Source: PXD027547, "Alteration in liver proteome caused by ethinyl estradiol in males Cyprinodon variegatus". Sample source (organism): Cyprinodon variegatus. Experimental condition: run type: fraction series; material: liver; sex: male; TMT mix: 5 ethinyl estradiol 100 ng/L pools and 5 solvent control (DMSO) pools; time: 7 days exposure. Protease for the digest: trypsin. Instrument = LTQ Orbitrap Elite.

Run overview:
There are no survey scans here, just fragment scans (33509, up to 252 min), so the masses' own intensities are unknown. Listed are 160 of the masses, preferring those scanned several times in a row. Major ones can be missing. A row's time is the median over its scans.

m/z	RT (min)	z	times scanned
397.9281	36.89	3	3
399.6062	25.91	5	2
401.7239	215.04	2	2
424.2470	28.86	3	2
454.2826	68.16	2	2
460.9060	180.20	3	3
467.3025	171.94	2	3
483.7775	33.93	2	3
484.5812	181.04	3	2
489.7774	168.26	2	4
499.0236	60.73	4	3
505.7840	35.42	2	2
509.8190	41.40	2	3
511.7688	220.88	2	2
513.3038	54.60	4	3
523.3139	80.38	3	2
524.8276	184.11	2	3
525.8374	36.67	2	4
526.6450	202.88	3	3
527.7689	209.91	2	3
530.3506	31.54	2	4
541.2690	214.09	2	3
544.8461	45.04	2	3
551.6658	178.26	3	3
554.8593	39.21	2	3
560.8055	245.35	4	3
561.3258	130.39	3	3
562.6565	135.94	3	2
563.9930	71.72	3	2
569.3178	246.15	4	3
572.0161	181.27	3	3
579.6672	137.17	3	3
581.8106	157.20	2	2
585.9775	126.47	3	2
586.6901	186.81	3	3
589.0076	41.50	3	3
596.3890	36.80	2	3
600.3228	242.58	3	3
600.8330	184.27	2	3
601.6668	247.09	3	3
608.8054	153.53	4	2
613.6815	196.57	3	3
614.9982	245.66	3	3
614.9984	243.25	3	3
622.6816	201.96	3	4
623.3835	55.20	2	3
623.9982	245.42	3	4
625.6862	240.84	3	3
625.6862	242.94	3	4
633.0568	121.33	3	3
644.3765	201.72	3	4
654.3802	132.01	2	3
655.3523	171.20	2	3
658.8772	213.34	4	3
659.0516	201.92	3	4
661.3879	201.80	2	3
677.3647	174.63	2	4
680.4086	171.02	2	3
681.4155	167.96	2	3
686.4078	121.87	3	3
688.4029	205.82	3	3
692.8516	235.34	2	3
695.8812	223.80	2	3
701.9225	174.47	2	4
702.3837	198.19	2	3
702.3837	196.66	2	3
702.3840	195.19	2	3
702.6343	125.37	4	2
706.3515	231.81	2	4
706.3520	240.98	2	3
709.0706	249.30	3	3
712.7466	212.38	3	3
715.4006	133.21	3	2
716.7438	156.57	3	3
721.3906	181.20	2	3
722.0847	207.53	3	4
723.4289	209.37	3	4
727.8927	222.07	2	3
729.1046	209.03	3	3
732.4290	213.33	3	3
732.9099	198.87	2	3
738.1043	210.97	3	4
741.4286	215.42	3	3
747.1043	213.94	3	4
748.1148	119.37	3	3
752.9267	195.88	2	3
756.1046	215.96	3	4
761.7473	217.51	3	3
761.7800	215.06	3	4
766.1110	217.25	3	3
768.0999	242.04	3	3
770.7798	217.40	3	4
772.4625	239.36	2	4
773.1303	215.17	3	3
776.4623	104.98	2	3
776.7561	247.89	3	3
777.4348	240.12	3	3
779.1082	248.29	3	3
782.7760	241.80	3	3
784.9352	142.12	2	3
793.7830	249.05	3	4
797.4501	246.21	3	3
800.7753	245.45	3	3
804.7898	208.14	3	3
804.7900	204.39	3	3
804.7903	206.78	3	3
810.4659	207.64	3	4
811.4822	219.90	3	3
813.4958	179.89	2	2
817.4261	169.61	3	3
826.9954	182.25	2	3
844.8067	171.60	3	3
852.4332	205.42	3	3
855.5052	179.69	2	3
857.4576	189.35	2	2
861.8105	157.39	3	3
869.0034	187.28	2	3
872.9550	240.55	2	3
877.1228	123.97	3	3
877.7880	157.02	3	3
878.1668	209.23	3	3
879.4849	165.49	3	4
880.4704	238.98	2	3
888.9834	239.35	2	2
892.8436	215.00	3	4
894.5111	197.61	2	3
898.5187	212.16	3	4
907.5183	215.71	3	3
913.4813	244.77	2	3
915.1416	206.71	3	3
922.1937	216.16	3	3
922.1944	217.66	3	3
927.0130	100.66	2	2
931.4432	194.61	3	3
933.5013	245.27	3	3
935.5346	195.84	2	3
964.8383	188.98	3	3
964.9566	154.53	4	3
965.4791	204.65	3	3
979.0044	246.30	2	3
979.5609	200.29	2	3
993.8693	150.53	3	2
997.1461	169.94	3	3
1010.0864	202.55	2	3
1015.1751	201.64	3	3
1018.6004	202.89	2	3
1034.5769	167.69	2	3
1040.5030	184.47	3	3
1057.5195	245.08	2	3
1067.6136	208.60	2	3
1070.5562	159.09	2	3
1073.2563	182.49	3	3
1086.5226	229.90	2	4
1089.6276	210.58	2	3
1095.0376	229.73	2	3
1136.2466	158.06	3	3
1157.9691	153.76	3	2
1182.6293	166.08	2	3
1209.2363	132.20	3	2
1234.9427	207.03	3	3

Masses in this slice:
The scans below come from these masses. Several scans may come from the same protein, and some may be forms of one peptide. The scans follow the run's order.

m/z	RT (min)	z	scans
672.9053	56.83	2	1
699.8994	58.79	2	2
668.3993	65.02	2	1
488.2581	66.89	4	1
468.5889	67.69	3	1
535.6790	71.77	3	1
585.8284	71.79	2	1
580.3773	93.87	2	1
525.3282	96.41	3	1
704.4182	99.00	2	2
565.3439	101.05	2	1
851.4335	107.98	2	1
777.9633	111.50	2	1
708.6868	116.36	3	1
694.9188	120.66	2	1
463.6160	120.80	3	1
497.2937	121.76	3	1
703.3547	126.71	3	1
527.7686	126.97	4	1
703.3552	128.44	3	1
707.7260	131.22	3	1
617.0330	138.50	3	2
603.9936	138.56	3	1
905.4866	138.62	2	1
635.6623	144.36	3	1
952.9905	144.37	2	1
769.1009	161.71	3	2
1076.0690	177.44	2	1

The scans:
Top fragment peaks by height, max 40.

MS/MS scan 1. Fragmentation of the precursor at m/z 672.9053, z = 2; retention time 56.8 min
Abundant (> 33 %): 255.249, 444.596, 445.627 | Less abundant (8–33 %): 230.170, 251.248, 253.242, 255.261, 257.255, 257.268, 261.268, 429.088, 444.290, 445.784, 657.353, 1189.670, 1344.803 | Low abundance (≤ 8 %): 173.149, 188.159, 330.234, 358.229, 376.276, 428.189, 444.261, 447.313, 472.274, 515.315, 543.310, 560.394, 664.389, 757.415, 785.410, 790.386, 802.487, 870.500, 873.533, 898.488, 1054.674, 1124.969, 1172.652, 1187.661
Annotated peaks: 376.276 -> y(1) | 447.313 -> y(2) | 560.394 -> y(3) | 873.533 -> y(6) | 358.229 -> b(1) | 472.274 -> b(2) | 543.310 -> b(3) | 657.353 -> b(4) | 785.410 -> b(5) | 898.488 -> b(6) | 330.234 -> a(1) | 515.315 -> a(3) | 757.415 -> a(5) | 870.500 -> a(6) | 664.389 -> parent-NH3^2+ | 1344.803 -> parent | 230.170 -> cleaved tag
Best candidate: [TMT6plex]-QNANQLAK[TMT6plex]
Probability: 90%
Lower-ranked matches: none
Source protein: FLVCR choline and putative heme transporter 2 (A0A3Q2EKN8)

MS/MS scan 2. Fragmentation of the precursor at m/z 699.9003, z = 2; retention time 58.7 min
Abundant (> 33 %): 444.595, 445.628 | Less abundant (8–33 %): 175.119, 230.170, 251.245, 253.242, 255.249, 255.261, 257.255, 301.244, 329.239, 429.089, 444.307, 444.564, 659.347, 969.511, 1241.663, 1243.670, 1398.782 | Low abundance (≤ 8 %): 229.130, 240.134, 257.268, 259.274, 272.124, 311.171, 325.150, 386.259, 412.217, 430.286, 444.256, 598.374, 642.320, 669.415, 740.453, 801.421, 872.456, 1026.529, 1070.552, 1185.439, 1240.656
Annotated peaks: 175.119 -> y(1) | 659.347 -> y(7) | 801.421 -> y(9) | 872.456 -> y(10) | 969.511 -> y(11) | 1070.552 -> y(12) | 329.239 -> b(1) | 430.286 -> b(2) | 598.374 -> b(4) | 669.415 -> b(5) | 740.453 -> b(6) | 229.130 -> y(2)-NH3 | 642.320 -> y(7)-NH3 | 301.244 -> a(1) | 1398.782 -> parent | 240.134 -> internal PAA | 272.124 -> internal PSS | 311.171 -> internal PAAA | 230.170 -> cleaved tag
Best candidate: [TMT6plex]-VTPAAAPSSAAAR
Probability: 99%
Lower-ranked matches: none
Source protein: Acetyltransferase component of pyruvate dehydrogenase complex (A0A3Q2CYJ8)

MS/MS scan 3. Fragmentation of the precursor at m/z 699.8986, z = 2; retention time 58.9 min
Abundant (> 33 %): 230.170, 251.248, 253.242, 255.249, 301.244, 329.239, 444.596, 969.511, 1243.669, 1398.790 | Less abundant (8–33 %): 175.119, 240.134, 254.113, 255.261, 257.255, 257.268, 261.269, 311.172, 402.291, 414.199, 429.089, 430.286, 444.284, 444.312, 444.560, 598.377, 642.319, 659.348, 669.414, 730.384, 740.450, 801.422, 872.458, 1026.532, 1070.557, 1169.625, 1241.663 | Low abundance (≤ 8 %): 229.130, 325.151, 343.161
The same precursor as scan 2 and at about the same time. Recurring here: that scan's b(5), b(6), y(1), y(7), y(9), y(10), y(11) and y(12).
Annotated peaks: 175.119 -> y(1) | 659.348 -> y(7) | 730.384 -> y(8) | 801.422 -> y(9) | 872.458 -> y(10) | 969.511 -> y(11) | 1070.557 -> y(12) | 329.239 -> b(1) | 430.286 -> b(2) | 598.377 -> b(4) | 669.414 -> b(5) | 740.450 -> b(6) | 229.130 -> y(2)-NH3 | 642.319 -> y(7)-NH3 | 301.244 -> a(1) | 402.291 -> a(2) | 1398.790 -> parent | 240.134 -> internal PAA | 311.172 -> internal PAAA | 343.161 -> internal APSS | 414.199 -> internal PSSAA | 230.170 -> cleaved tag
Best candidate: [TMT6plex]-VTPAAAPSSAAAR
Probability: 99%
Lower-ranked matches: none
Source protein: Acetyltransferase component of pyruvate dehydrogenase complex (A0A3Q2CYJ8)

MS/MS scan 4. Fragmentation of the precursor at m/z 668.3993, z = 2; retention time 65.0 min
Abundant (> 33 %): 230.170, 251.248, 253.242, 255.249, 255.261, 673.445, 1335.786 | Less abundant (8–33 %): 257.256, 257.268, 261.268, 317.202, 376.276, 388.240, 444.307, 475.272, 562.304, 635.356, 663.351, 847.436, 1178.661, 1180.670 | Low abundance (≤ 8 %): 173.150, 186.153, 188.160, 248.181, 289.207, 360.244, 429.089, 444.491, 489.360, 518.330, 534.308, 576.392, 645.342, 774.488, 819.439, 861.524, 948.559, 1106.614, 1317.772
Annotated peaks: 376.276 -> y(1) | 489.360 -> y(2) | 576.392 -> y(3) | 673.445 -> y(4) | 774.488 -> y(5) | 861.524 -> y(6) | 948.559 -> y(7) | 317.202 -> b(1) | 388.240 -> b(2) | 475.272 -> b(3) | 562.304 -> b(4) | 663.351 -> b(5) | 847.436 -> b(7) | 645.342 -> b(5)-H2O | 289.207 -> a(1) | 360.244 -> a(2) | 534.308 -> a(4) | 635.356 -> a(5) | 819.439 -> a(7) | 1335.786 -> parent | 230.170 -> cleaved tag
Best candidate: [TMT6plex]-SASSTPSIK[TMT6plex]
Probability: 99%
Lower-ranked matches: none
Source protein: Coronin (A0A3Q2EJQ5)

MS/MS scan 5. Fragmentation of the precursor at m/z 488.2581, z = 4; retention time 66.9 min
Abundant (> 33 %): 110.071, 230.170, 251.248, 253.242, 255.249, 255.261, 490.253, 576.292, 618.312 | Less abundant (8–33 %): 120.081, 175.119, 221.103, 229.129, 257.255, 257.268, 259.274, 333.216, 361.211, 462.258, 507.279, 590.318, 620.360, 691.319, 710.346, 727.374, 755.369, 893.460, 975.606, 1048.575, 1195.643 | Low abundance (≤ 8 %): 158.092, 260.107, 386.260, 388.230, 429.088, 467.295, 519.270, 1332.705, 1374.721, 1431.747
Annotated peaks: 175.119 -> y(1) | 388.230 -> y(4) | 519.270 -> y(5) | 576.292 -> y(6) | 691.319 -> y(7) | 1048.575 -> y(8) | 1195.643 -> y(9) | 1332.705 -> y(10) | 361.211 -> b(1) | 490.253 -> b(2) | 618.312 -> b(3) | 755.369 -> b(4) | 1374.721 -> b(7) | 1431.747 -> b(8) | 158.092 -> y(1)-NH3 | 229.129 -> y(2)-NH3 | 333.216 -> a(1) | 462.258 -> a(2) | 590.318 -> a(3) | 727.374 -> a(4) | 260.107 -> internal GMA | 620.360 -> internal FK[TMT6plex]N[Deamidated] | 110.071 -> imm. H | 120.081 -> imm. F | 230.170 -> cleaved tag
Best candidate: [TMT6plex]-MEQHFK[TMT6plex]N[Deamidated]GMAAAR
Probability: 99%
Lower-ranked matches: none
Source protein: Cystathionine gamma-lyase (A0A3Q2CUV2)

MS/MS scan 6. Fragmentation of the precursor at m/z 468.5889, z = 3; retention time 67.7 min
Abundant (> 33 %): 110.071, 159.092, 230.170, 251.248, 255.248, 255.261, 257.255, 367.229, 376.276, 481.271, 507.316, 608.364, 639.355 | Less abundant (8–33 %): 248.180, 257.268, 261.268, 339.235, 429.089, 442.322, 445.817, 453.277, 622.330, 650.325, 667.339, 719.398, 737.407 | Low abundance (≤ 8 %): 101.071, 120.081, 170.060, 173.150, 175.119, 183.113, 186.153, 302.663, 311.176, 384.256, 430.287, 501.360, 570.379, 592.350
Annotated peaks: 376.276 -> y(1) | 507.316 -> y(2) | 608.364 -> y(3) | 737.407 -> y(4) | 367.229 -> b(1) | 481.271 -> b(2) | 719.398 -> y(4)-H2O | 650.325 -> b(3)-NH3 | 339.235 -> a(1) | 453.277 -> a(2) | 639.355 -> a(3) | 110.071 -> imm. H | 159.092 -> imm. W | 230.170 -> cleaved tag
Best candidate: [TMT6plex]-HNWETMK[TMT6plex]
Probability: 99%
Lower-ranked matches: none
Source protein: thioredoxin-disulfide reductase (NADPH) (A0A3Q2C8C1)

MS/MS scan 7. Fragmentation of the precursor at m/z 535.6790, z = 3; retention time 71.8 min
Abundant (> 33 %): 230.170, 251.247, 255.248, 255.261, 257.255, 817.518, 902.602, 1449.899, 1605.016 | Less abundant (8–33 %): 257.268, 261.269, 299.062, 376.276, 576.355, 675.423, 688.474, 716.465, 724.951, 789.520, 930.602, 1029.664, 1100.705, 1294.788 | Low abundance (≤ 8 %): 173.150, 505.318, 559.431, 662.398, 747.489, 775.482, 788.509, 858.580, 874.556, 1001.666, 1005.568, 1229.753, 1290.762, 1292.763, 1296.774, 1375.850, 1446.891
Annotated peaks: 376.276 -> y(1) | 505.318 -> y(2) | 576.355 -> y(3) | 675.423 -> y(4) | 788.509 -> y(5) | 716.465 -> b(2) | 817.518 -> b(3) | 930.602 -> b(4) | 1029.664 -> b(5) | 1100.705 -> b(6) | 1229.753 -> b(7) | 559.431 -> a(1) | 688.474 -> a(2) | 789.520 -> a(3) | 902.602 -> a(4) | 1605.016 -> parent | 230.170 -> cleaved tag
Best candidate: [TMT6plex]-K[TMT6plex]ETIVAEK[TMT6plex]
Probability: 99%
Lower-ranked matches: none
Source protein: Coronin (A0A3Q2EJQ5)

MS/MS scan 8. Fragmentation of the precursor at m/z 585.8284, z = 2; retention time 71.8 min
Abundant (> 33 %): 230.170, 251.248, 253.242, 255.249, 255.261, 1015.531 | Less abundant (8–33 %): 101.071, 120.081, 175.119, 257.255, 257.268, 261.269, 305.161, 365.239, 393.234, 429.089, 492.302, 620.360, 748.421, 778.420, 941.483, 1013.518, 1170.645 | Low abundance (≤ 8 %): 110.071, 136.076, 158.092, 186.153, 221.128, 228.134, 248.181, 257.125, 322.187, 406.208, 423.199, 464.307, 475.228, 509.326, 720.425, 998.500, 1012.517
Annotated peaks: 175.119 -> y(1) | 322.187 -> y(2) | 778.420 -> y(6) | 393.234 -> b(1) | 492.302 -> b(2) | 620.360 -> b(3) | 748.421 -> b(4) | 158.092 -> y(1)-NH3 | 305.161 -> y(2)-NH3 | 406.208 -> y(3)-NH3 | 365.239 -> a(1) | 464.307 -> a(2) | 720.425 -> a(4) | 1170.645 -> parent | 101.071 -> imm. Q | 120.081 -> imm. F | 136.076 -> imm. Y | 230.170 -> cleaved tag
Best candidate: [TMT6plex]-YVQQTFR
Probability: 99%
Lower-ranked matches: none
Source protein: Rho GDP-dissociation inhibitor 1 (ARHGDIA, A0A3Q2GEE8)

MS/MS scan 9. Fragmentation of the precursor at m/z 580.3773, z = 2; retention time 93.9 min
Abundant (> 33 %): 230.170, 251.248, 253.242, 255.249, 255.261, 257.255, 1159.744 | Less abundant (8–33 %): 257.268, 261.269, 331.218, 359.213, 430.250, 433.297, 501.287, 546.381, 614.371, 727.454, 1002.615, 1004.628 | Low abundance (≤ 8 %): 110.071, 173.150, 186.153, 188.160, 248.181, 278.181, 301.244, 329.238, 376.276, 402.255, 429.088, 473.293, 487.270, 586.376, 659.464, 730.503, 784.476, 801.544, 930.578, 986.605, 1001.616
Annotated peaks: 376.276 -> y(1) | 433.297 -> y(2) | 546.381 -> y(3) | 659.464 -> y(4) | 730.503 -> y(5) | 801.544 -> y(6) | 359.213 -> b(1) | 430.250 -> b(2) | 501.287 -> b(3) | 614.371 -> b(4) | 727.454 -> b(5) | 784.476 -> b(6) | 331.218 -> a(1) | 402.255 -> a(2) | 473.293 -> a(3) | 586.376 -> a(4) | 1159.744 -> parent | 230.170 -> cleaved tag
Best candidate: [TMT6plex]-EAALLGK[TMT6plex]
Probability: 99%
Lower-ranked matches: none
Source protein: thioredoxin-disulfide reductase (NADPH) (A0A3Q2C8C1)

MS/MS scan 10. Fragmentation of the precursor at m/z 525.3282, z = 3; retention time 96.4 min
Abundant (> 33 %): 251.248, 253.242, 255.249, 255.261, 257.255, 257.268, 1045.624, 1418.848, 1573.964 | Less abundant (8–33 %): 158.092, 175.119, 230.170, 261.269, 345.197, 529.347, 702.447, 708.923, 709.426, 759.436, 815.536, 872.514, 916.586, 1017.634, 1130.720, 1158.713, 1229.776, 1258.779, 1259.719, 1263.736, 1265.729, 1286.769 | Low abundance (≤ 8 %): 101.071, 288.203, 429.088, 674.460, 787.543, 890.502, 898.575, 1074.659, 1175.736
Annotated peaks: 175.119 -> y(1) | 288.203 -> y(2) | 529.347 -> y(4) | 759.436 -> y(6) | 872.514 -> y(7) | 1229.776 -> y(8) | 345.197 -> b(1) | 815.536 -> b(3) | 916.586 -> b(4) | 1045.624 -> b(5) | 1158.713 -> b(6) | 1286.769 -> b(7) | 158.092 -> y(1)-NH3 | 898.575 -> b(4)-H2O | 674.460 -> a(2) | 787.543 -> a(3) | 1017.634 -> a(5) | 1130.720 -> a(6) | 1258.779 -> a(7) | 1573.964 -> parent | 101.071 -> imm. Q | 230.170 -> cleaved tag
Best candidate: [TMT6plex]-DK[TMT6plex]LTELQLR
Probability: 99%
Lower-ranked matches: none
Source protein: Transmembrane p24 trafficking protein 9 (A0A3Q2CJV9)

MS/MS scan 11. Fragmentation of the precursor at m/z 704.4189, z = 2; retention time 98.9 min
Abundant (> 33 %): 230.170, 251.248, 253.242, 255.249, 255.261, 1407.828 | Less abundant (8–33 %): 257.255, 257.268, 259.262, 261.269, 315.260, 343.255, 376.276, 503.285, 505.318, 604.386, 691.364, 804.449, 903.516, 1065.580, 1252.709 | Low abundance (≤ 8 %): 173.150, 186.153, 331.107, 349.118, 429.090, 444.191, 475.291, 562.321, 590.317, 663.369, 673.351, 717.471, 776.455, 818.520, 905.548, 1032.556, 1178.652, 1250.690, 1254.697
Annotated peaks: 376.276 -> y(1) | 505.318 -> y(2) | 604.386 -> y(3) | 717.471 -> y(4) | 818.520 -> y(5) | 905.548 -> y(6) | 1065.580 -> y(7) | 343.255 -> b(1) | 503.285 -> b(2) | 590.317 -> b(3) | 691.364 -> b(4) | 804.449 -> b(5) | 903.516 -> b(6) | 1032.556 -> b(7) | 673.351 -> b(4)-H2O | 315.260 -> a(1) | 475.291 -> a(2) | 562.321 -> a(3) | 663.369 -> a(4) | 776.455 -> a(5) | 1407.828 -> parent | 331.107 -> internal C[Carbamidomethyl]ST-H2O | 349.118 -> internal C[Carbamidomethyl]ST | 230.170 -> cleaved tag
Best candidate: [TMT6plex]-IC[Carbamidomethyl]STLVEK[TMT6plex]
Probability: 99%
Lower-ranked matches: none
Source protein: Triokinase/FMN cyclase (A0A3Q2CTX9)

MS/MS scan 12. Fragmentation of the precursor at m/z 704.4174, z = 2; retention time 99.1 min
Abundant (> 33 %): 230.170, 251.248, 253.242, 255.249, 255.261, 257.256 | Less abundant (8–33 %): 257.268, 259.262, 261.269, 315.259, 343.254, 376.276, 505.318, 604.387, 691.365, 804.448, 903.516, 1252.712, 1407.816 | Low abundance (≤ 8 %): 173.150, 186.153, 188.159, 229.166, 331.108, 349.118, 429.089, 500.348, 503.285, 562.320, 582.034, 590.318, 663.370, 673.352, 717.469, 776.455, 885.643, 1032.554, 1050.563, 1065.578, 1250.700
Same precursor as scan 11 and at about the same time. The peaks in common include that scan's b(5), b(6), b(7), y(1), y(2), y(3), y(4) and y(7).
Annotated peaks: 376.276 -> y(1) | 505.318 -> y(2) | 604.387 -> y(3) | 717.469 -> y(4) | 1065.578 -> y(7) | 343.254 -> b(1) | 503.285 -> b(2) | 590.318 -> b(3) | 691.365 -> b(4) | 804.448 -> b(5) | 903.516 -> b(6) | 1032.554 -> b(7) | 673.352 -> b(4)-H2O | 315.259 -> a(1) | 562.320 -> a(3) | 663.370 -> a(4) | 776.455 -> a(5) | 331.108 -> internal C[Carbamidomethyl]ST-H2O | 349.118 -> internal C[Carbamidomethyl]ST | 230.170 -> cleaved tag
Best candidate: [TMT6plex]-IC[Carbamidomethyl]STLVEK[TMT6plex]
Probability: 99%
Lower-ranked matches: none
Source protein: Triokinase/FMN cyclase (A0A3Q2CTX9)

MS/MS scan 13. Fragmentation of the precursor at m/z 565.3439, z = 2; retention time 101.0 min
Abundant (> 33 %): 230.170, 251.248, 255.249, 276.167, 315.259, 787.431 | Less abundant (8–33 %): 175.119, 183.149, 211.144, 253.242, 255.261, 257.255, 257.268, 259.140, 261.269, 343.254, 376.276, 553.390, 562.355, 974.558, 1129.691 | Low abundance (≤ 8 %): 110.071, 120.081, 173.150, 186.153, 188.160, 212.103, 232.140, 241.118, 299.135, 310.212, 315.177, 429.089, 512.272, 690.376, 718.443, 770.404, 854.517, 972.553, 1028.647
Annotated peaks: 175.119 -> y(1) | 276.167 -> y(2) | 690.376 -> y(6) | 787.431 -> y(7) | 343.254 -> b(1) | 553.390 -> b(3) | 854.517 -> b(6) | 259.140 -> y(2)-NH3 | 770.404 -> y(7)-NH3 | 315.259 -> a(1) | 310.212 -> internal PLV | 512.272 -> internal PLVSD | 230.170 -> cleaved tag
Best candidate: [TMT6plex]-IPLVSDTR
Probability: 99%
Lower-ranked matches: none
Source protein: Peroxiredoxin-1 (A0A3Q2E4Z2)

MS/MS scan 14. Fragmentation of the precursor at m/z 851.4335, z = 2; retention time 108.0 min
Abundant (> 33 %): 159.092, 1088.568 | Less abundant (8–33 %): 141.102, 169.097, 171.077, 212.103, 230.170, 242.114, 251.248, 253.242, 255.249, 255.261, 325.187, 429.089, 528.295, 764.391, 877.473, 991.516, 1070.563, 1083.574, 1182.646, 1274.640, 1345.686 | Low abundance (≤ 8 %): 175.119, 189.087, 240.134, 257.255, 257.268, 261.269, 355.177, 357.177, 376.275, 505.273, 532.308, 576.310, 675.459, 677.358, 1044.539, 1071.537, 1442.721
Annotated peaks: 175.119 -> y(1) | 505.273 -> y(5) | 576.310 -> y(6) | 677.358 -> y(7) | 764.391 -> y(8) | 877.473 -> y(9) | 991.516 -> y(10) | 1088.568 -> y(11) | 1274.640 -> y(12) | 1345.686 -> y(13) | 189.087 -> b(2) | 357.177 -> b(4) | 1070.563 -> y(11)-H2O | 1071.537 -> y(11)-NH3 | 171.077 -> b(2)-H2O | 242.114 -> b(3)-H2O | 141.102 -> internal AP-CO | 169.097 -> internal AP | 212.103 -> internal PN | 240.134 -> internal APA | 325.187 -> internal PNL | 355.177 -> internal PAW | 159.092 -> imm. W
Best candidate: TSAPAWPNLSTASVSGR
Probability: 99%
Lower-ranked matches: none
Source protein: Triokinase/FMN cyclase (A0A3Q2CTX9)

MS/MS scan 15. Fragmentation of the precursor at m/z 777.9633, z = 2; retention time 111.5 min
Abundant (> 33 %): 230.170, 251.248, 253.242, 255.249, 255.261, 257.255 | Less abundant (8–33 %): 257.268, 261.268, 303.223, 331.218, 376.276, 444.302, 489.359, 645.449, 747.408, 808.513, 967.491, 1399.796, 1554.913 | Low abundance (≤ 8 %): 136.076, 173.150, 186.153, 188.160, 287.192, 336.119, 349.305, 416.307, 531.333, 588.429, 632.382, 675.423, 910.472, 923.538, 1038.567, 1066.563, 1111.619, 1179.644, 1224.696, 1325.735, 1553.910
Annotated peaks: 376.276 -> y(1) | 489.359 -> y(2) | 588.429 -> y(3) | 645.449 -> y(4) | 808.513 -> y(5) | 923.538 -> y(6) | 1111.619 -> y(8) | 1224.696 -> y(9) | 331.218 -> b(1) | 444.302 -> b(2) | 531.333 -> b(3) | 632.382 -> b(4) | 747.408 -> b(5) | 910.472 -> b(6) | 967.491 -> b(7) | 1066.563 -> b(8) | 1179.644 -> b(9) | 303.223 -> a(1) | 416.307 -> a(2) | 1038.567 -> a(8) | 1554.913 -> parent | 336.119 -> internal DYG | 136.076 -> imm. Y | 230.170 -> cleaved tag
Best candidate: [TMT6plex]-TISTDYGVLK[TMT6plex]
Probability: 99%
Lower-ranked matches: none
Source protein: Peroxiredoxin-1 (A0A3Q2E4Z2)

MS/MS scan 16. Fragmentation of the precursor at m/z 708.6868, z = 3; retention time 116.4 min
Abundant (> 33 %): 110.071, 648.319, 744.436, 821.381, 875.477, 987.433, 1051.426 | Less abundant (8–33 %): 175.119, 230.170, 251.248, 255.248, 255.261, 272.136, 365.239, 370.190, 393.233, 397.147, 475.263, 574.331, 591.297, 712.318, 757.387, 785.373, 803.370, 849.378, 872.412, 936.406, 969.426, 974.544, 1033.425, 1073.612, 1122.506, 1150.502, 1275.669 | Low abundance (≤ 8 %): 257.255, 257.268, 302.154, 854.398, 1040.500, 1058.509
Annotated peaks: 175.119 -> y(1) | 475.263 -> y(4) | 574.331 -> y(5) | 744.436 -> y(7) | 875.477 -> y(8) | 974.544 -> y(9) | 1073.612 -> y(10) | 1275.669 -> y(12) | 393.233 -> b(1) | 712.318 -> b(4) | 849.378 -> b(5) | 936.406 -> b(6) | 1051.426 -> b(7) | 1150.502 -> b(8) | 272.136 -> y(2)-NH3 | 591.297 -> b(3)-CH4SO | 648.319 -> b(4)-CH4SO | 785.373 -> b(5)-CH4SO | 872.412 -> b(6)-CH4SO | 987.433 -> b(7)-CH4SO | 1033.425 -> b(7)-H2O | 365.239 -> a(1) | 821.381 -> a(5) | 1122.506 -> a(8) | 302.154 -> internal MGL | 397.147 -> internal N[Deamidated]GHS | 110.071 -> imm. H | 230.170 -> cleaved tag
Best candidate: [TMT6plex]-YM[Oxidation]N[Deamidated]GHSDVVMGLVSVNR
Probability: 98%
Lower-ranked matches: none
Source protein: Cystathionine gamma-lyase (A0A3Q2CUV2)

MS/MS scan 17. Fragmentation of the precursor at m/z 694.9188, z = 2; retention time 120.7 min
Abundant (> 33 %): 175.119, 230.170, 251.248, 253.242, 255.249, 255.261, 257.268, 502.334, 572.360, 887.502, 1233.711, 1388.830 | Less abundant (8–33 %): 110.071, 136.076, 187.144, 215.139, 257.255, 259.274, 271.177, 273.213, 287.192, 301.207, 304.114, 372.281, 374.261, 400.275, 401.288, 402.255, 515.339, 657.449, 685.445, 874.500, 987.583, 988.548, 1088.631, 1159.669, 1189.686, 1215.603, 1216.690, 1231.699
Annotated peaks: 175.119 -> y(1) | 401.288 -> y(3) | 502.334 -> y(4) | 874.500 -> y(8) | 987.583 -> y(9) | 1088.631 -> y(10) | 301.207 -> b(1) | 402.255 -> b(2) | 515.339 -> b(3) | 572.360 -> b(4) | 685.445 -> b(5) | 887.502 -> b(7) | 988.548 -> b(8) | 271.177 -> y(2)-NH3 | 273.213 -> a(1) | 374.261 -> a(2) | 657.449 -> a(5) | 1388.830 -> parent | 304.114 -> internal SDT | 230.170 -> cleaved tag
Best candidate: [TMT6plex]-ATLGISDTLIR
Probability: 99%
Lower-ranked matches: none
Source protein: Cystathionine gamma-lyase (A0A3Q2CUV2)

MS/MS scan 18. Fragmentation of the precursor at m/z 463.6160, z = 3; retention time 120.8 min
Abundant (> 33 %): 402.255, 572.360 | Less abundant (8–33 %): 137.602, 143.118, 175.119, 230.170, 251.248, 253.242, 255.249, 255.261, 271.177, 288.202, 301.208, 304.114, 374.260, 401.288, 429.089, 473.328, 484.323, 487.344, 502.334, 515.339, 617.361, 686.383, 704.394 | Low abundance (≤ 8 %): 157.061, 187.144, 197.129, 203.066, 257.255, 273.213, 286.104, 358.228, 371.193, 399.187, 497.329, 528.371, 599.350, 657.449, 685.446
Same neutral mass as scan 17, in a different charge state and at about the same time. Shared peaks include scan 17's b(1), b(2), b(3), b(4), b(5), y(1), y(3) and y(4).
Annotated peaks: 175.119 -> y(1) | 288.202 -> y(2) | 401.288 -> y(3) | 502.334 -> y(4) | 617.361 -> y(5) | 704.394 -> y(6) | 301.208 -> b(1) | 402.255 -> b(2) | 515.339 -> b(3) | 572.360 -> b(4) | 685.446 -> b(5) | 271.177 -> y(2)-NH3 | 484.323 -> y(4)-H2O | 599.350 -> y(5)-H2O | 686.383 -> y(6)-H2O | 497.329 -> b(3)-H2O | 273.213 -> a(1) | 374.260 -> a(2) | 487.344 -> a(3) | 657.449 -> a(5) | 203.066 -> internal SD | 286.104 -> internal SDT-H2O | 304.114 -> internal SDT | 230.170 -> cleaved tag
Best candidate: [TMT6plex]-ATLGISDTLIR
Probability: 99%
Lower-ranked matches: none
Source protein: Cystathionine gamma-lyase (A0A3Q2CUV2)

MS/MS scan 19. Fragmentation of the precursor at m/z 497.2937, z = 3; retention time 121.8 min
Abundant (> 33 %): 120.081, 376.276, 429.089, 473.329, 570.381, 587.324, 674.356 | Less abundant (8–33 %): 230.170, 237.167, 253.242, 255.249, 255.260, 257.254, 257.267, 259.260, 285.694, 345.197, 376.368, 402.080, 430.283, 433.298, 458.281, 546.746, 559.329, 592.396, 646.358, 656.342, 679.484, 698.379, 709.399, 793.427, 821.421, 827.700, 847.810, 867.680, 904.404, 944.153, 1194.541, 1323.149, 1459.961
Annotated peaks: 376.276 -> y(1) | 473.329 -> y(2) | 237.167 -> y(2)^2+ | 570.381 -> y(3) | 285.694 -> y(3)^2+ | 345.197 -> b(1) | 458.281 -> b(2) | 587.324 -> b(3) | 674.356 -> b(4) | 821.421 -> b(5) | 656.342 -> b(4)-H2O | 430.283 -> a(2) | 559.329 -> a(3) | 646.358 -> a(4) | 793.427 -> a(5) | 120.081 -> imm. F | 230.170 -> cleaved tag
Best candidate: [TMT6plex]-DIESFVPPK[TMT6plex]
Probability: 99%
Lower-ranked matches: none
Source protein: Acetyltransferase component of pyruvate dehydrogenase complex (A0A3Q2CYJ8)

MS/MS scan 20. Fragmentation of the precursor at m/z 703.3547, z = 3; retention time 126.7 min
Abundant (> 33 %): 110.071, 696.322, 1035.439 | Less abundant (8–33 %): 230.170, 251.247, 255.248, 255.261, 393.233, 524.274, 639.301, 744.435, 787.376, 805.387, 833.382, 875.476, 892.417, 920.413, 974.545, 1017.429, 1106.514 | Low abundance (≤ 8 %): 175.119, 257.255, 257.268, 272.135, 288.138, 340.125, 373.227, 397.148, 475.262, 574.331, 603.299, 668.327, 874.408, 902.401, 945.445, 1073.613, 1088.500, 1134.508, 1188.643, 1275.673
Relative to scan 16, the neutral mass is about 16.00 Da lighter. Recurring here: that scan's y(1), y(4), y(5), y(7), y(8), y(9), y(10) and y(12). Shifted by that mass: scan 16's b(4) to 696.322, b(5) to 833.382, b(6) to 920.413, b(7) to 1035.439, b(8) to 1134.508.
Annotated peaks: 175.119 -> y(1) | 475.262 -> y(4) | 574.331 -> y(5) | 744.435 -> y(7) | 875.476 -> y(8) | 974.545 -> y(9) | 1073.613 -> y(10) | 1188.643 -> y(11) | 1275.673 -> y(12) | 393.233 -> b(1) | 524.274 -> b(2) | 639.301 -> b(3) | 696.322 -> b(4) | 833.382 -> b(5) | 920.413 -> b(6) | 1035.439 -> b(7) | 1134.508 -> b(8) | 272.135 -> y(2)-NH3 | 902.401 -> b(6)-H2O | 1017.429 -> b(7)-H2O | 668.327 -> a(4) | 805.387 -> a(5) | 892.417 -> a(6) | 1106.514 -> a(8) | 288.138 -> internal VMG | 340.125 -> internal HSD | 397.148 -> internal N[Deamidated]GHS | 110.071 -> imm. H | 230.170 -> cleaved tag
Best candidate: [TMT6plex]-YMN[Deamidated]GHSDVVMGLVSVNR
Probability: 99%
Lower-ranked matches: none
Source protein: Cystathionine gamma-lyase (A0A3Q2CUV2)

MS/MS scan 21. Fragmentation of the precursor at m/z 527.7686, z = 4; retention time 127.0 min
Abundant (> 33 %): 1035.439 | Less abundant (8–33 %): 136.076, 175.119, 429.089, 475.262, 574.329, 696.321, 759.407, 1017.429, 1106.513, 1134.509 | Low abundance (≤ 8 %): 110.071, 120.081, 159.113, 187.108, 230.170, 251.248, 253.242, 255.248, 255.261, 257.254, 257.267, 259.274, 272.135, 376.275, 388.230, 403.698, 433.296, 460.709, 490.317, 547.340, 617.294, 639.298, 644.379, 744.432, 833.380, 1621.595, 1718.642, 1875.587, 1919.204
Same neutral mass as scan 20, at another charge and at about the same time. Shared peaks include that scan's b(4), b(5), b(7), b(8), y(1), y(4), y(5) and y(7).
Annotated peaks: 175.119 -> y(1) | 388.230 -> y(3) | 475.262 -> y(4) | 574.329 -> y(5) | 744.432 -> y(7) | 639.298 -> b(3) | 696.321 -> b(4) | 833.380 -> b(5) | 460.709 -> b(6)^2+ | 1035.439 -> b(7) | 1134.509 -> b(8) | 617.294 -> b(9)^2+ | 272.135 -> y(2)-NH3 | 1017.429 -> b(7)-H2O | 1106.513 -> a(8) | 159.113 -> internal VS-CO | 187.108 -> internal VS | 110.071 -> imm. H | 136.076 -> imm. Y | 230.170 -> cleaved tag
Best candidate: [TMT6plex]-YMN[Deamidated]GHSDVVMGLVSVNR
Probability: 95%
Lower-ranked matches: none
Source protein: Cystathionine gamma-lyase (A0A3Q2CUV2)

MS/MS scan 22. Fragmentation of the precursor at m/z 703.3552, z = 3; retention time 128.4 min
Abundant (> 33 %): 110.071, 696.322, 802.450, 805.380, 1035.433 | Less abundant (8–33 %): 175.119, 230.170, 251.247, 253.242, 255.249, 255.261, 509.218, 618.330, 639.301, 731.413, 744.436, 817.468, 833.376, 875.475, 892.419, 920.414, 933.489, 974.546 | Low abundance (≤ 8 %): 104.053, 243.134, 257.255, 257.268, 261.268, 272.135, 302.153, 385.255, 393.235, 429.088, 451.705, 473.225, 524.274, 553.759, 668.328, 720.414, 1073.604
Same precursor as scan 20, but 2 min later. Recurring here: scan 20's b(5), b(6), b(7), y(1), y(7), y(8), y(9) and y(10).
Annotated peaks: 175.119 -> y(1) | 744.436 -> y(7) | 875.475 -> y(8) | 974.546 -> y(9) | 1073.604 -> y(10) | 393.235 -> b(1) | 524.274 -> b(2) | 639.301 -> b(3) | 696.322 -> b(4) | 833.376 -> b(5) | 920.414 -> b(6) | 1035.433 -> b(7) | 272.135 -> y(2)-NH3 | 451.705 -> b(6)-H2O^2+ | 509.218 -> b(7)-H2O^2+ | 668.328 -> a(4) | 805.380 -> a(5) | 892.419 -> a(6) | 302.153 -> internal MGL | 104.053 -> imm. M | 110.071 -> imm. H | 230.170 -> cleaved tag
Best candidate: [TMT6plex]-YMN[Deamidated]GHSDVVMGLVSVNR
Probability: 99%
Lower-ranked matches: none
Source protein: Cystathionine gamma-lyase (A0A3Q2CUV2)

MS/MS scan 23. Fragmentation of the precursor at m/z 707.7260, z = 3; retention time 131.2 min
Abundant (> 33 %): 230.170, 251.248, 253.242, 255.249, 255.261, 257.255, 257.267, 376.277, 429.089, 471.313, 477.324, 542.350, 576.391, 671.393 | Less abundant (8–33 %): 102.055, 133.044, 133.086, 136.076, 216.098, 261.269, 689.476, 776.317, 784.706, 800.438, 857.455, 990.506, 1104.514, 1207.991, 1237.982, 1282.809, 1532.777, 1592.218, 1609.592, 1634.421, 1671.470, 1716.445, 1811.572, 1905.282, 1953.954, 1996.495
Annotated peaks: 376.277 -> y(1) | 477.324 -> y(2) | 576.391 -> y(3) | 689.476 -> y(4) | 471.313 -> b(3) | 542.350 -> b(4) | 671.393 -> b(5) | 800.438 -> b(6) | 857.455 -> b(7) | 1104.514 -> b(9) | 102.055 -> imm. E | 133.044 -> imm. C(cam) | 230.170 -> cleaved tag
Best candidate: [TMT6plex]-GALAEEGC[Carbamidomethyl]SLSQIVTK[TMT6plex]
Probability: 99%
Lower-ranked matches: none
Source protein: Triokinase/FMN cyclase (A0A3Q2CTX9)

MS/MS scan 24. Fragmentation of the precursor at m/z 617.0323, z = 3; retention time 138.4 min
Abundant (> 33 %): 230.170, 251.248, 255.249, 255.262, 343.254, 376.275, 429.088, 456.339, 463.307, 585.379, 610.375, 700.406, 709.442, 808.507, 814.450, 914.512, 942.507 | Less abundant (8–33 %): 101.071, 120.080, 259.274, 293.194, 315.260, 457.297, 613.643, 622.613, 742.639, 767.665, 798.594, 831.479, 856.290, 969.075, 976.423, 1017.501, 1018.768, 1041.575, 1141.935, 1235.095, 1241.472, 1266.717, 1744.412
Annotated peaks: 376.275 -> y(1) | 463.307 -> y(2) | 610.375 -> y(3) | 709.442 -> y(4) | 808.507 -> y(5) | 343.254 -> b(1) | 456.339 -> b(2) | 585.379 -> b(3) | 700.406 -> b(4) | 814.450 -> b(5) | 942.507 -> b(6) | 1041.575 -> b(7) | 315.260 -> a(1) | 914.512 -> a(6) | 101.071 -> imm. Q | 120.080 -> imm. F | 230.170 -> cleaved tag
Best candidate: [TMT6plex]-LIEDNQVVVFSK[TMT6plex]
Probability: 99%
Lower-ranked matches: none
Source protein: thioredoxin-disulfide reductase (NADPH) (A0A3Q2C8C1)

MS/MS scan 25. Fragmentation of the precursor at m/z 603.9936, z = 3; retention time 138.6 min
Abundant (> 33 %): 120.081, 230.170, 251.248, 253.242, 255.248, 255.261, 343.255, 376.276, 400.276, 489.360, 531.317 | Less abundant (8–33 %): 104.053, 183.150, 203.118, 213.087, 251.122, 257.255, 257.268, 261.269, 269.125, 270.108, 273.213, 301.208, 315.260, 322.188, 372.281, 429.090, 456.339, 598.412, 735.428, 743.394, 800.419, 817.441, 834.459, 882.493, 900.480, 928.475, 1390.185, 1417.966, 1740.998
Annotated peaks: 376.276 -> y(1) | 489.360 -> y(2) | 735.428 -> y(4) | 882.493 -> y(5) | 301.208 -> b(1) | 400.276 -> b(2) | 531.317 -> b(3) | 743.394 -> b(5) | 800.419 -> b(6) | 928.475 -> b(7) | 273.213 -> a(1) | 372.281 -> a(2) | 900.480 -> a(7) | 213.087 -> internal PD | 270.108 -> internal PDG | 104.053 -> imm. M | 120.081 -> imm. F | 230.170 -> cleaved tag
Best candidate: [TMT6plex]-AVMPDGQFMDLK[TMT6plex]
Probability: 99%
Lower-ranked matches: none
Source protein: Peroxiredoxin-1 (A0A3Q2E4Z2)

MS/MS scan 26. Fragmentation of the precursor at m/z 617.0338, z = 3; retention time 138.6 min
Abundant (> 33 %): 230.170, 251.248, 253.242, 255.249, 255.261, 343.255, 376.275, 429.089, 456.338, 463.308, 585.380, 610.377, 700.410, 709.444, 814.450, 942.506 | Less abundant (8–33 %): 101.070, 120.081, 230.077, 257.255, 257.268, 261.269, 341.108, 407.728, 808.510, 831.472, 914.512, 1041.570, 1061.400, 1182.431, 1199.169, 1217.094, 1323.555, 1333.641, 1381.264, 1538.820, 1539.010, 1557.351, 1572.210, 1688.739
The same precursor as scan 24 and at about the same time. Recurring here: scan 24's b(5), b(6), b(7), y(1), y(2), y(3), y(4) and y(5).
Annotated peaks: 376.275 -> y(1) | 463.308 -> y(2) | 610.377 -> y(3) | 709.444 -> y(4) | 808.510 -> y(5) | 343.255 -> b(1) | 456.338 -> b(2) | 585.380 -> b(3) | 700.410 -> b(4) | 814.450 -> b(5) | 942.506 -> b(6) | 1041.570 -> b(7) | 914.512 -> a(6) | 230.077 -> internal DN | 101.070 -> imm. Q | 120.081 -> imm. F | 230.170 -> cleaved tag
Best candidate: [TMT6plex]-LIEDNQVVVFSK[TMT6plex]
Probability: 99%
Lower-ranked matches: none
Source protein: thioredoxin-disulfide reductase (NADPH) (A0A3Q2C8C1)

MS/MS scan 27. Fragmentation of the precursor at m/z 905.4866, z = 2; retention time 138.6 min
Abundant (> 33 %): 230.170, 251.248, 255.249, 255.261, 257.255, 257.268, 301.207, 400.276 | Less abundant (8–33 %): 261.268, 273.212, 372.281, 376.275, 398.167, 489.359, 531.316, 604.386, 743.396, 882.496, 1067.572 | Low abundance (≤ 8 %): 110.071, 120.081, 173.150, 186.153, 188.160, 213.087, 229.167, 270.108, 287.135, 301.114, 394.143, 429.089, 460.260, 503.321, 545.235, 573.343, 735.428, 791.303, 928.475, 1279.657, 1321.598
Same neutral mass as scan 25, at another charge and at about the same time. Recurring here: that scan's b(2), b(3), b(5), b(7), y(1), y(2), y(4) and y(5).
Annotated peaks: 376.275 -> y(1) | 489.359 -> y(2) | 604.386 -> y(3) | 735.428 -> y(4) | 882.496 -> y(5) | 1067.572 -> y(7) | 1279.657 -> y(9) | 301.207 -> b(1) | 400.276 -> b(2) | 531.316 -> b(3) | 743.396 -> b(5) | 928.475 -> b(7) | 273.212 -> a(1) | 372.281 -> a(2) | 503.321 -> a(3) | 270.108 -> internal PDG | 301.114 -> internal DGQ | 394.143 -> internal FMD | 398.167 -> internal PDGQ | 545.235 -> internal PDGQF | 120.081 -> imm. F | 230.170 -> cleaved tag
Best candidate: [TMT6plex]-AVMPDGQFMDLK[TMT6plex]
Probability: 99%
Lower-ranked matches: none
Source protein: Peroxiredoxin-1 (A0A3Q2E4Z2)

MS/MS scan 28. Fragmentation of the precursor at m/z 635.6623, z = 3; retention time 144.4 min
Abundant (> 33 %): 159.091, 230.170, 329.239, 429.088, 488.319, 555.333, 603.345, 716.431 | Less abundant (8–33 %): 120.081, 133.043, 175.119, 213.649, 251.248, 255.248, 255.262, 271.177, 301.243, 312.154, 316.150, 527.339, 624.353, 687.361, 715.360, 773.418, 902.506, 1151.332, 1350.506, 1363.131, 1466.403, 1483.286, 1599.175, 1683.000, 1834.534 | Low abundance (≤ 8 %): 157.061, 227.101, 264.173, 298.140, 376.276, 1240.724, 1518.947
Annotated peaks: 175.119 -> y(1) | 488.319 -> y(4) | 603.345 -> y(5) | 716.431 -> y(6) | 902.506 -> y(7) | 329.239 -> b(1) | 555.333 -> b(3) | 715.360 -> b(4) | 271.177 -> y(2)-NH3 | 301.243 -> a(1) | 527.339 -> a(3) | 227.101 -> internal PE | 298.140 -> internal DTV-H2O | 316.150 -> internal DTV | 133.043 -> imm. C(cam) | 159.091 -> imm. W | 230.170 -> cleaved tag
Best candidate: [TMT6plex]-VPEC[Carbamidomethyl]NSSWLDTVIR
Probability: 99%
Lower-ranked matches: none
Source protein: Acetyltransferase component of pyruvate dehydrogenase complex (A0A3Q2CYJ8)

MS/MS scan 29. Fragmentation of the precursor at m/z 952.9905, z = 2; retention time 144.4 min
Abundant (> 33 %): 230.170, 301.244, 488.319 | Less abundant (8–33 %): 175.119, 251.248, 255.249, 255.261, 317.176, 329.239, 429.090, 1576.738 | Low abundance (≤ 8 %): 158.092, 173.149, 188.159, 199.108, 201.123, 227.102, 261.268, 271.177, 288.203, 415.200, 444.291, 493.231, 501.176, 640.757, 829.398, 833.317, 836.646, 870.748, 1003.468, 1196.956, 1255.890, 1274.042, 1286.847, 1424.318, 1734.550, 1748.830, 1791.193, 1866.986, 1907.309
Same neutral mass as scan 28, at another charge and at about the same time. Recurring here: that scan's b(1), y(1) and y(4).
Annotated peaks: 175.119 -> y(1) | 288.203 -> y(2) | 488.319 -> y(4) | 1576.738 -> y(13) | 329.239 -> b(1) | 829.398 -> b(5) | 1003.468 -> b(7) | 158.092 -> y(1)-NH3 | 271.177 -> y(2)-NH3 | 301.244 -> a(1) | 415.200 -> internal WLD | 501.176 -> internal PEC[Carbamidomethyl]N | 230.170 -> cleaved tag
Best candidate: [TMT6plex]-VPEC[Carbamidomethyl]NSSWLDTVIR
Probability: 90%
Lower-ranked matches: none
Source protein: Acetyltransferase component of pyruvate dehydrogenase complex (A0A3Q2CYJ8)

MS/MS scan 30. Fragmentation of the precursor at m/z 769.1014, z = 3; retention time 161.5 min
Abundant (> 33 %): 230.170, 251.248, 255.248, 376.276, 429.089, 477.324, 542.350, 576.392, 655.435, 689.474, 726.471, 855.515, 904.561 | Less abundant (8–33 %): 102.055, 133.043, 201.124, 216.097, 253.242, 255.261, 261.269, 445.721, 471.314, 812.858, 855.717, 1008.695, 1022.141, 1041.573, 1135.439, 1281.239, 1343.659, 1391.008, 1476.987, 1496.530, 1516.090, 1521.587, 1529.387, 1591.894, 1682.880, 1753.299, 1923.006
Compared with scan 23, this peptide measures about 184.13 Da heavier. Recurring here: that scan's y(1), y(2), y(3) and y(4). Shifted by that mass: that scan's b(3) to 655.435 (b(5) here), b(4) to 726.471 (b(6) here), b(5) to 855.515 (b(7) here), b(7) to 1041.573 (b(9) here).
Annotated peaks: 376.276 -> y(1) | 477.324 -> y(2) | 576.392 -> y(3) | 689.474 -> y(4) | 904.561 -> y(6) | 471.314 -> b(3) | 542.350 -> b(4) | 655.435 -> b(5) | 726.471 -> b(6) | 855.515 -> b(7) | 1041.573 -> b(9) | 201.124 -> internal SL | 216.097 -> internal SQ | 102.055 -> imm. E | 133.043 -> imm. C(cam) | 230.170 -> cleaved tag
Best candidate: [TMT6plex]-LAGALAEEGC[Carbamidomethyl]SLSQIVTK[TMT6plex]
Probability: 99%
Lower-ranked matches: none
Source protein: Triokinase/FMN cyclase (A0A3Q2CTX9)

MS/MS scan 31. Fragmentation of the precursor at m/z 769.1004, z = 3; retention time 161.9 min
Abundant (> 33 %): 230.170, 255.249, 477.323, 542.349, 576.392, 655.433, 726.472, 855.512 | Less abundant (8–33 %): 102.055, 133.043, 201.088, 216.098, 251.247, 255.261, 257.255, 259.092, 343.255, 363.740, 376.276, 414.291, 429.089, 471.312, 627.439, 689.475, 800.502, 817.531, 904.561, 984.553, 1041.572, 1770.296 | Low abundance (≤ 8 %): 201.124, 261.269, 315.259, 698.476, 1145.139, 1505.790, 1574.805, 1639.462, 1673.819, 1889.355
Same precursor as scan 30 and at about the same time. The peaks in common include scan 30's b(6), b(7), b(9), y(1), y(2), y(3), y(4) and y(6).
Annotated peaks: 376.276 -> y(1) | 477.323 -> y(2) | 576.392 -> y(3) | 689.475 -> y(4) | 817.531 -> y(5) | 904.561 -> y(6) | 343.255 -> b(1) | 414.291 -> b(2) | 471.312 -> b(3) | 542.349 -> b(4) | 655.433 -> b(5) | 726.472 -> b(6) | 855.512 -> b(7) | 984.553 -> b(8) | 1041.572 -> b(9) | 800.502 -> y(5)-NH3 | 315.259 -> a(1) | 627.439 -> a(5) | 698.476 -> a(6) | 201.088 -> internal AE | 201.124 -> internal SL | 216.098 -> internal SQ | 259.092 -> internal EE | 102.055 -> imm. E | 133.043 -> imm. C(cam) | 230.170 -> cleaved tag
Best candidate: [TMT6plex]-LAGALAEEGC[Carbamidomethyl]SLSQIVTK[TMT6plex]
Probability: 99%
Lower-ranked matches: none
Source protein: Triokinase/FMN cyclase (A0A3Q2CTX9)

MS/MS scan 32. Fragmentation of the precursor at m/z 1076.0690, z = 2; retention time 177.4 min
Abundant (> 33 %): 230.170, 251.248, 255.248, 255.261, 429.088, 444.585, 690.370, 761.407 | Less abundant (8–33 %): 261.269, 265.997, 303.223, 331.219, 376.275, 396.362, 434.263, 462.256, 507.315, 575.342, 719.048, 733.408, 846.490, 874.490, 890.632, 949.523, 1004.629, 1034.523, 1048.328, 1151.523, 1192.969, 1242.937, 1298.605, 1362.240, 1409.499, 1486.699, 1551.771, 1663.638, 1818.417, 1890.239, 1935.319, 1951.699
Annotated peaks: 376.275 -> y(1) | 507.315 -> y(2) | 949.523 -> y(6) | 331.219 -> b(1) | 462.256 -> b(2) | 575.342 -> b(3) | 690.370 -> b(4) | 761.407 -> b(5) | 874.490 -> b(6) | 1034.523 -> b(7) | 303.223 -> a(1) | 434.263 -> a(2) | 733.408 -> a(5) | 846.490 -> a(6) | 230.170 -> cleaved tag
Best candidate: [TMT6plex]-TMLDALC[Carbamidomethyl]PAAEELMK[TMT6plex]
Probability: 99%
Lower-ranked matches: none
Source protein: Triokinase/FMN cyclase (A0A3Q2CTX9)

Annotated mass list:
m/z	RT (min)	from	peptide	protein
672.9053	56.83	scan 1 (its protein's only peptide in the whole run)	[TMT6plex]-QNANQLAK[TMT6plex]	FLVCR choline and putative heme transporter 2 (A0A3Q2EKN8) (rests on one peptide)
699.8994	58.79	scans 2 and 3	[TMT6plex]-VTPAAAPSSAAAR	Acetyltransferase component of pyruvate dehydrogenase complex (A0A3Q2CYJ8)
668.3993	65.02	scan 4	[TMT6plex]-SASSTPSIK[TMT6plex]	Coronin (A0A3Q2EJQ5)
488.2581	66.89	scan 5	[TMT6plex]-MEQHFK[TMT6plex]N[Deamidated]GMAAAR	Cystathionine gamma-lyase (A0A3Q2CUV2)
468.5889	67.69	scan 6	[TMT6plex]-HNWETMK[TMT6plex]	thioredoxin-disulfide reductase (NADPH) (A0A3Q2C8C1)
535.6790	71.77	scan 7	[TMT6plex]-K[TMT6plex]ETIVAEK[TMT6plex]	Coronin (A0A3Q2EJQ5)
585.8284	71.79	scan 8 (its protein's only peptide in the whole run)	[TMT6plex]-YVQQTFR	ARHGDIA (rests on one peptide)
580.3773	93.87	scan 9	[TMT6plex]-EAALLGK[TMT6plex]	thioredoxin-disulfide reductase (NADPH) (A0A3Q2C8C1)
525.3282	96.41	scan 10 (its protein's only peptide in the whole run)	[TMT6plex]-DK[TMT6plex]LTELQLR	Transmembrane p24 trafficking protein 9 (A0A3Q2CJV9) (rests on one peptide)
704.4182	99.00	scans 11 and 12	[TMT6plex]-IC[Carbamidomethyl]STLVEK[TMT6plex]	Triokinase/FMN cyclase (A0A3Q2CTX9)
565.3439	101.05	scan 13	[TMT6plex]-IPLVSDTR	Peroxiredoxin-1 (A0A3Q2E4Z2)
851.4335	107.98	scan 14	TSAPAWPNLSTASVSGR	Triokinase/FMN cyclase (A0A3Q2CTX9)
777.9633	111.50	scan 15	[TMT6plex]-TISTDYGVLK[TMT6plex]	Peroxiredoxin-1 (A0A3Q2E4Z2)
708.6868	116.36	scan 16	[TMT6plex]-YM[Oxidation]N[Deamidated]GHSDVVMGLVSVNR	Cystathionine gamma-lyase (A0A3Q2CUV2)
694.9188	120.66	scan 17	[TMT6plex]-ATLGISDTLIR	Cystathionine gamma-lyase (A0A3Q2CUV2)
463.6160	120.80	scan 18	[TMT6plex]-ATLGISDTLIR	Cystathionine gamma-lyase (A0A3Q2CUV2)
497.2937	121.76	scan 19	[TMT6plex]-DIESFVPPK[TMT6plex]	Acetyltransferase component of pyruvate dehydrogenase complex (A0A3Q2CYJ8)
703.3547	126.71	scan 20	[TMT6plex]-YMN[Deamidated]GHSDVVMGLVSVNR	Cystathionine gamma-lyase (A0A3Q2CUV2)
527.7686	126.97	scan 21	[TMT6plex]-YMN[Deamidated]GHSDVVMGLVSVNR	Cystathionine gamma-lyase (A0A3Q2CUV2)
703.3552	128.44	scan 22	[TMT6plex]-YMN[Deamidated]GHSDVVMGLVSVNR	Cystathionine gamma-lyase (A0A3Q2CUV2)
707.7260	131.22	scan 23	[TMT6plex]-GALAEEGC[Carbamidomethyl]SLSQIVTK[TMT6plex]	Triokinase/FMN cyclase (A0A3Q2CTX9)
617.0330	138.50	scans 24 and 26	[TMT6plex]-LIEDNQVVVFSK[TMT6plex]	thioredoxin-disulfide reductase (NADPH) (A0A3Q2C8C1)
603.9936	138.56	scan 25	[TMT6plex]-AVMPDGQFMDLK[TMT6plex]	Peroxiredoxin-1 (A0A3Q2E4Z2)
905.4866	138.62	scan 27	[TMT6plex]-AVMPDGQFMDLK[TMT6plex]	Peroxiredoxin-1 (A0A3Q2E4Z2)
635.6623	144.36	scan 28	[TMT6plex]-VPEC[Carbamidomethyl]NSSWLDTVIR	Acetyltransferase component of pyruvate dehydrogenase complex (A0A3Q2CYJ8)
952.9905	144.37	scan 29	[TMT6plex]-VPEC[Carbamidomethyl]NSSWLDTVIR	Acetyltransferase component of pyruvate dehydrogenase complex (A0A3Q2CYJ8)
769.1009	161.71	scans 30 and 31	[TMT6plex]-LAGALAEEGC[Carbamidomethyl]SLSQIVTK[TMT6plex]	Triokinase/FMN cyclase (A0A3Q2CTX9)
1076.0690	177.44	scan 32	[TMT6plex]-TMLDALC[Carbamidomethyl]PAAEELMK[TMT6plex]	Triokinase/FMN cyclase (A0A3Q2CTX9)

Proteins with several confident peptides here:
- Scans 2, 3, 19, 28 and 29: 3 peptides of Acetyltransferase component of pyruvate dehydrogenase complex (A0A3Q2CYJ8). These scans cover residues 368-389 and 477-490 of its 633 residues.
- Scans 4 and 7: 2 peptides of Coronin (A0A3Q2EJQ5). These scans cover residues 205-212 and 427-435 of its 473 residues.
- Scans 5, 16, 17, 18, 20, 21 and 22: 3 peptides of Cystathionine gamma-lyase (A0A3Q2CUV2). These scans cover residues 219-235, 272-284 and 371-381 of its 408 residues.
- Scans 6, 9, 24 and 26: 3 peptides of thioredoxin-disulfide reductase (NADPH) (A0A3Q2C8C1). These scans cover residues 20-31, 133-139 and 199-205 of its 600 residues.
- Scans 11, 12, 14, 23, 30, 31 and 32: 5 peptides of Triokinase/FMN cyclase (A0A3Q2CTX9). These scans cover residues 93-110, 261-277, 311-318 and 405-419 of its 489 residues.
- Scans 13, 15, 25 and 27: 3 peptides of Peroxiredoxin-1 (A0A3Q2E4Z2). These scans cover residues 19-30, 102-109 and 111-120 of its 198 residues.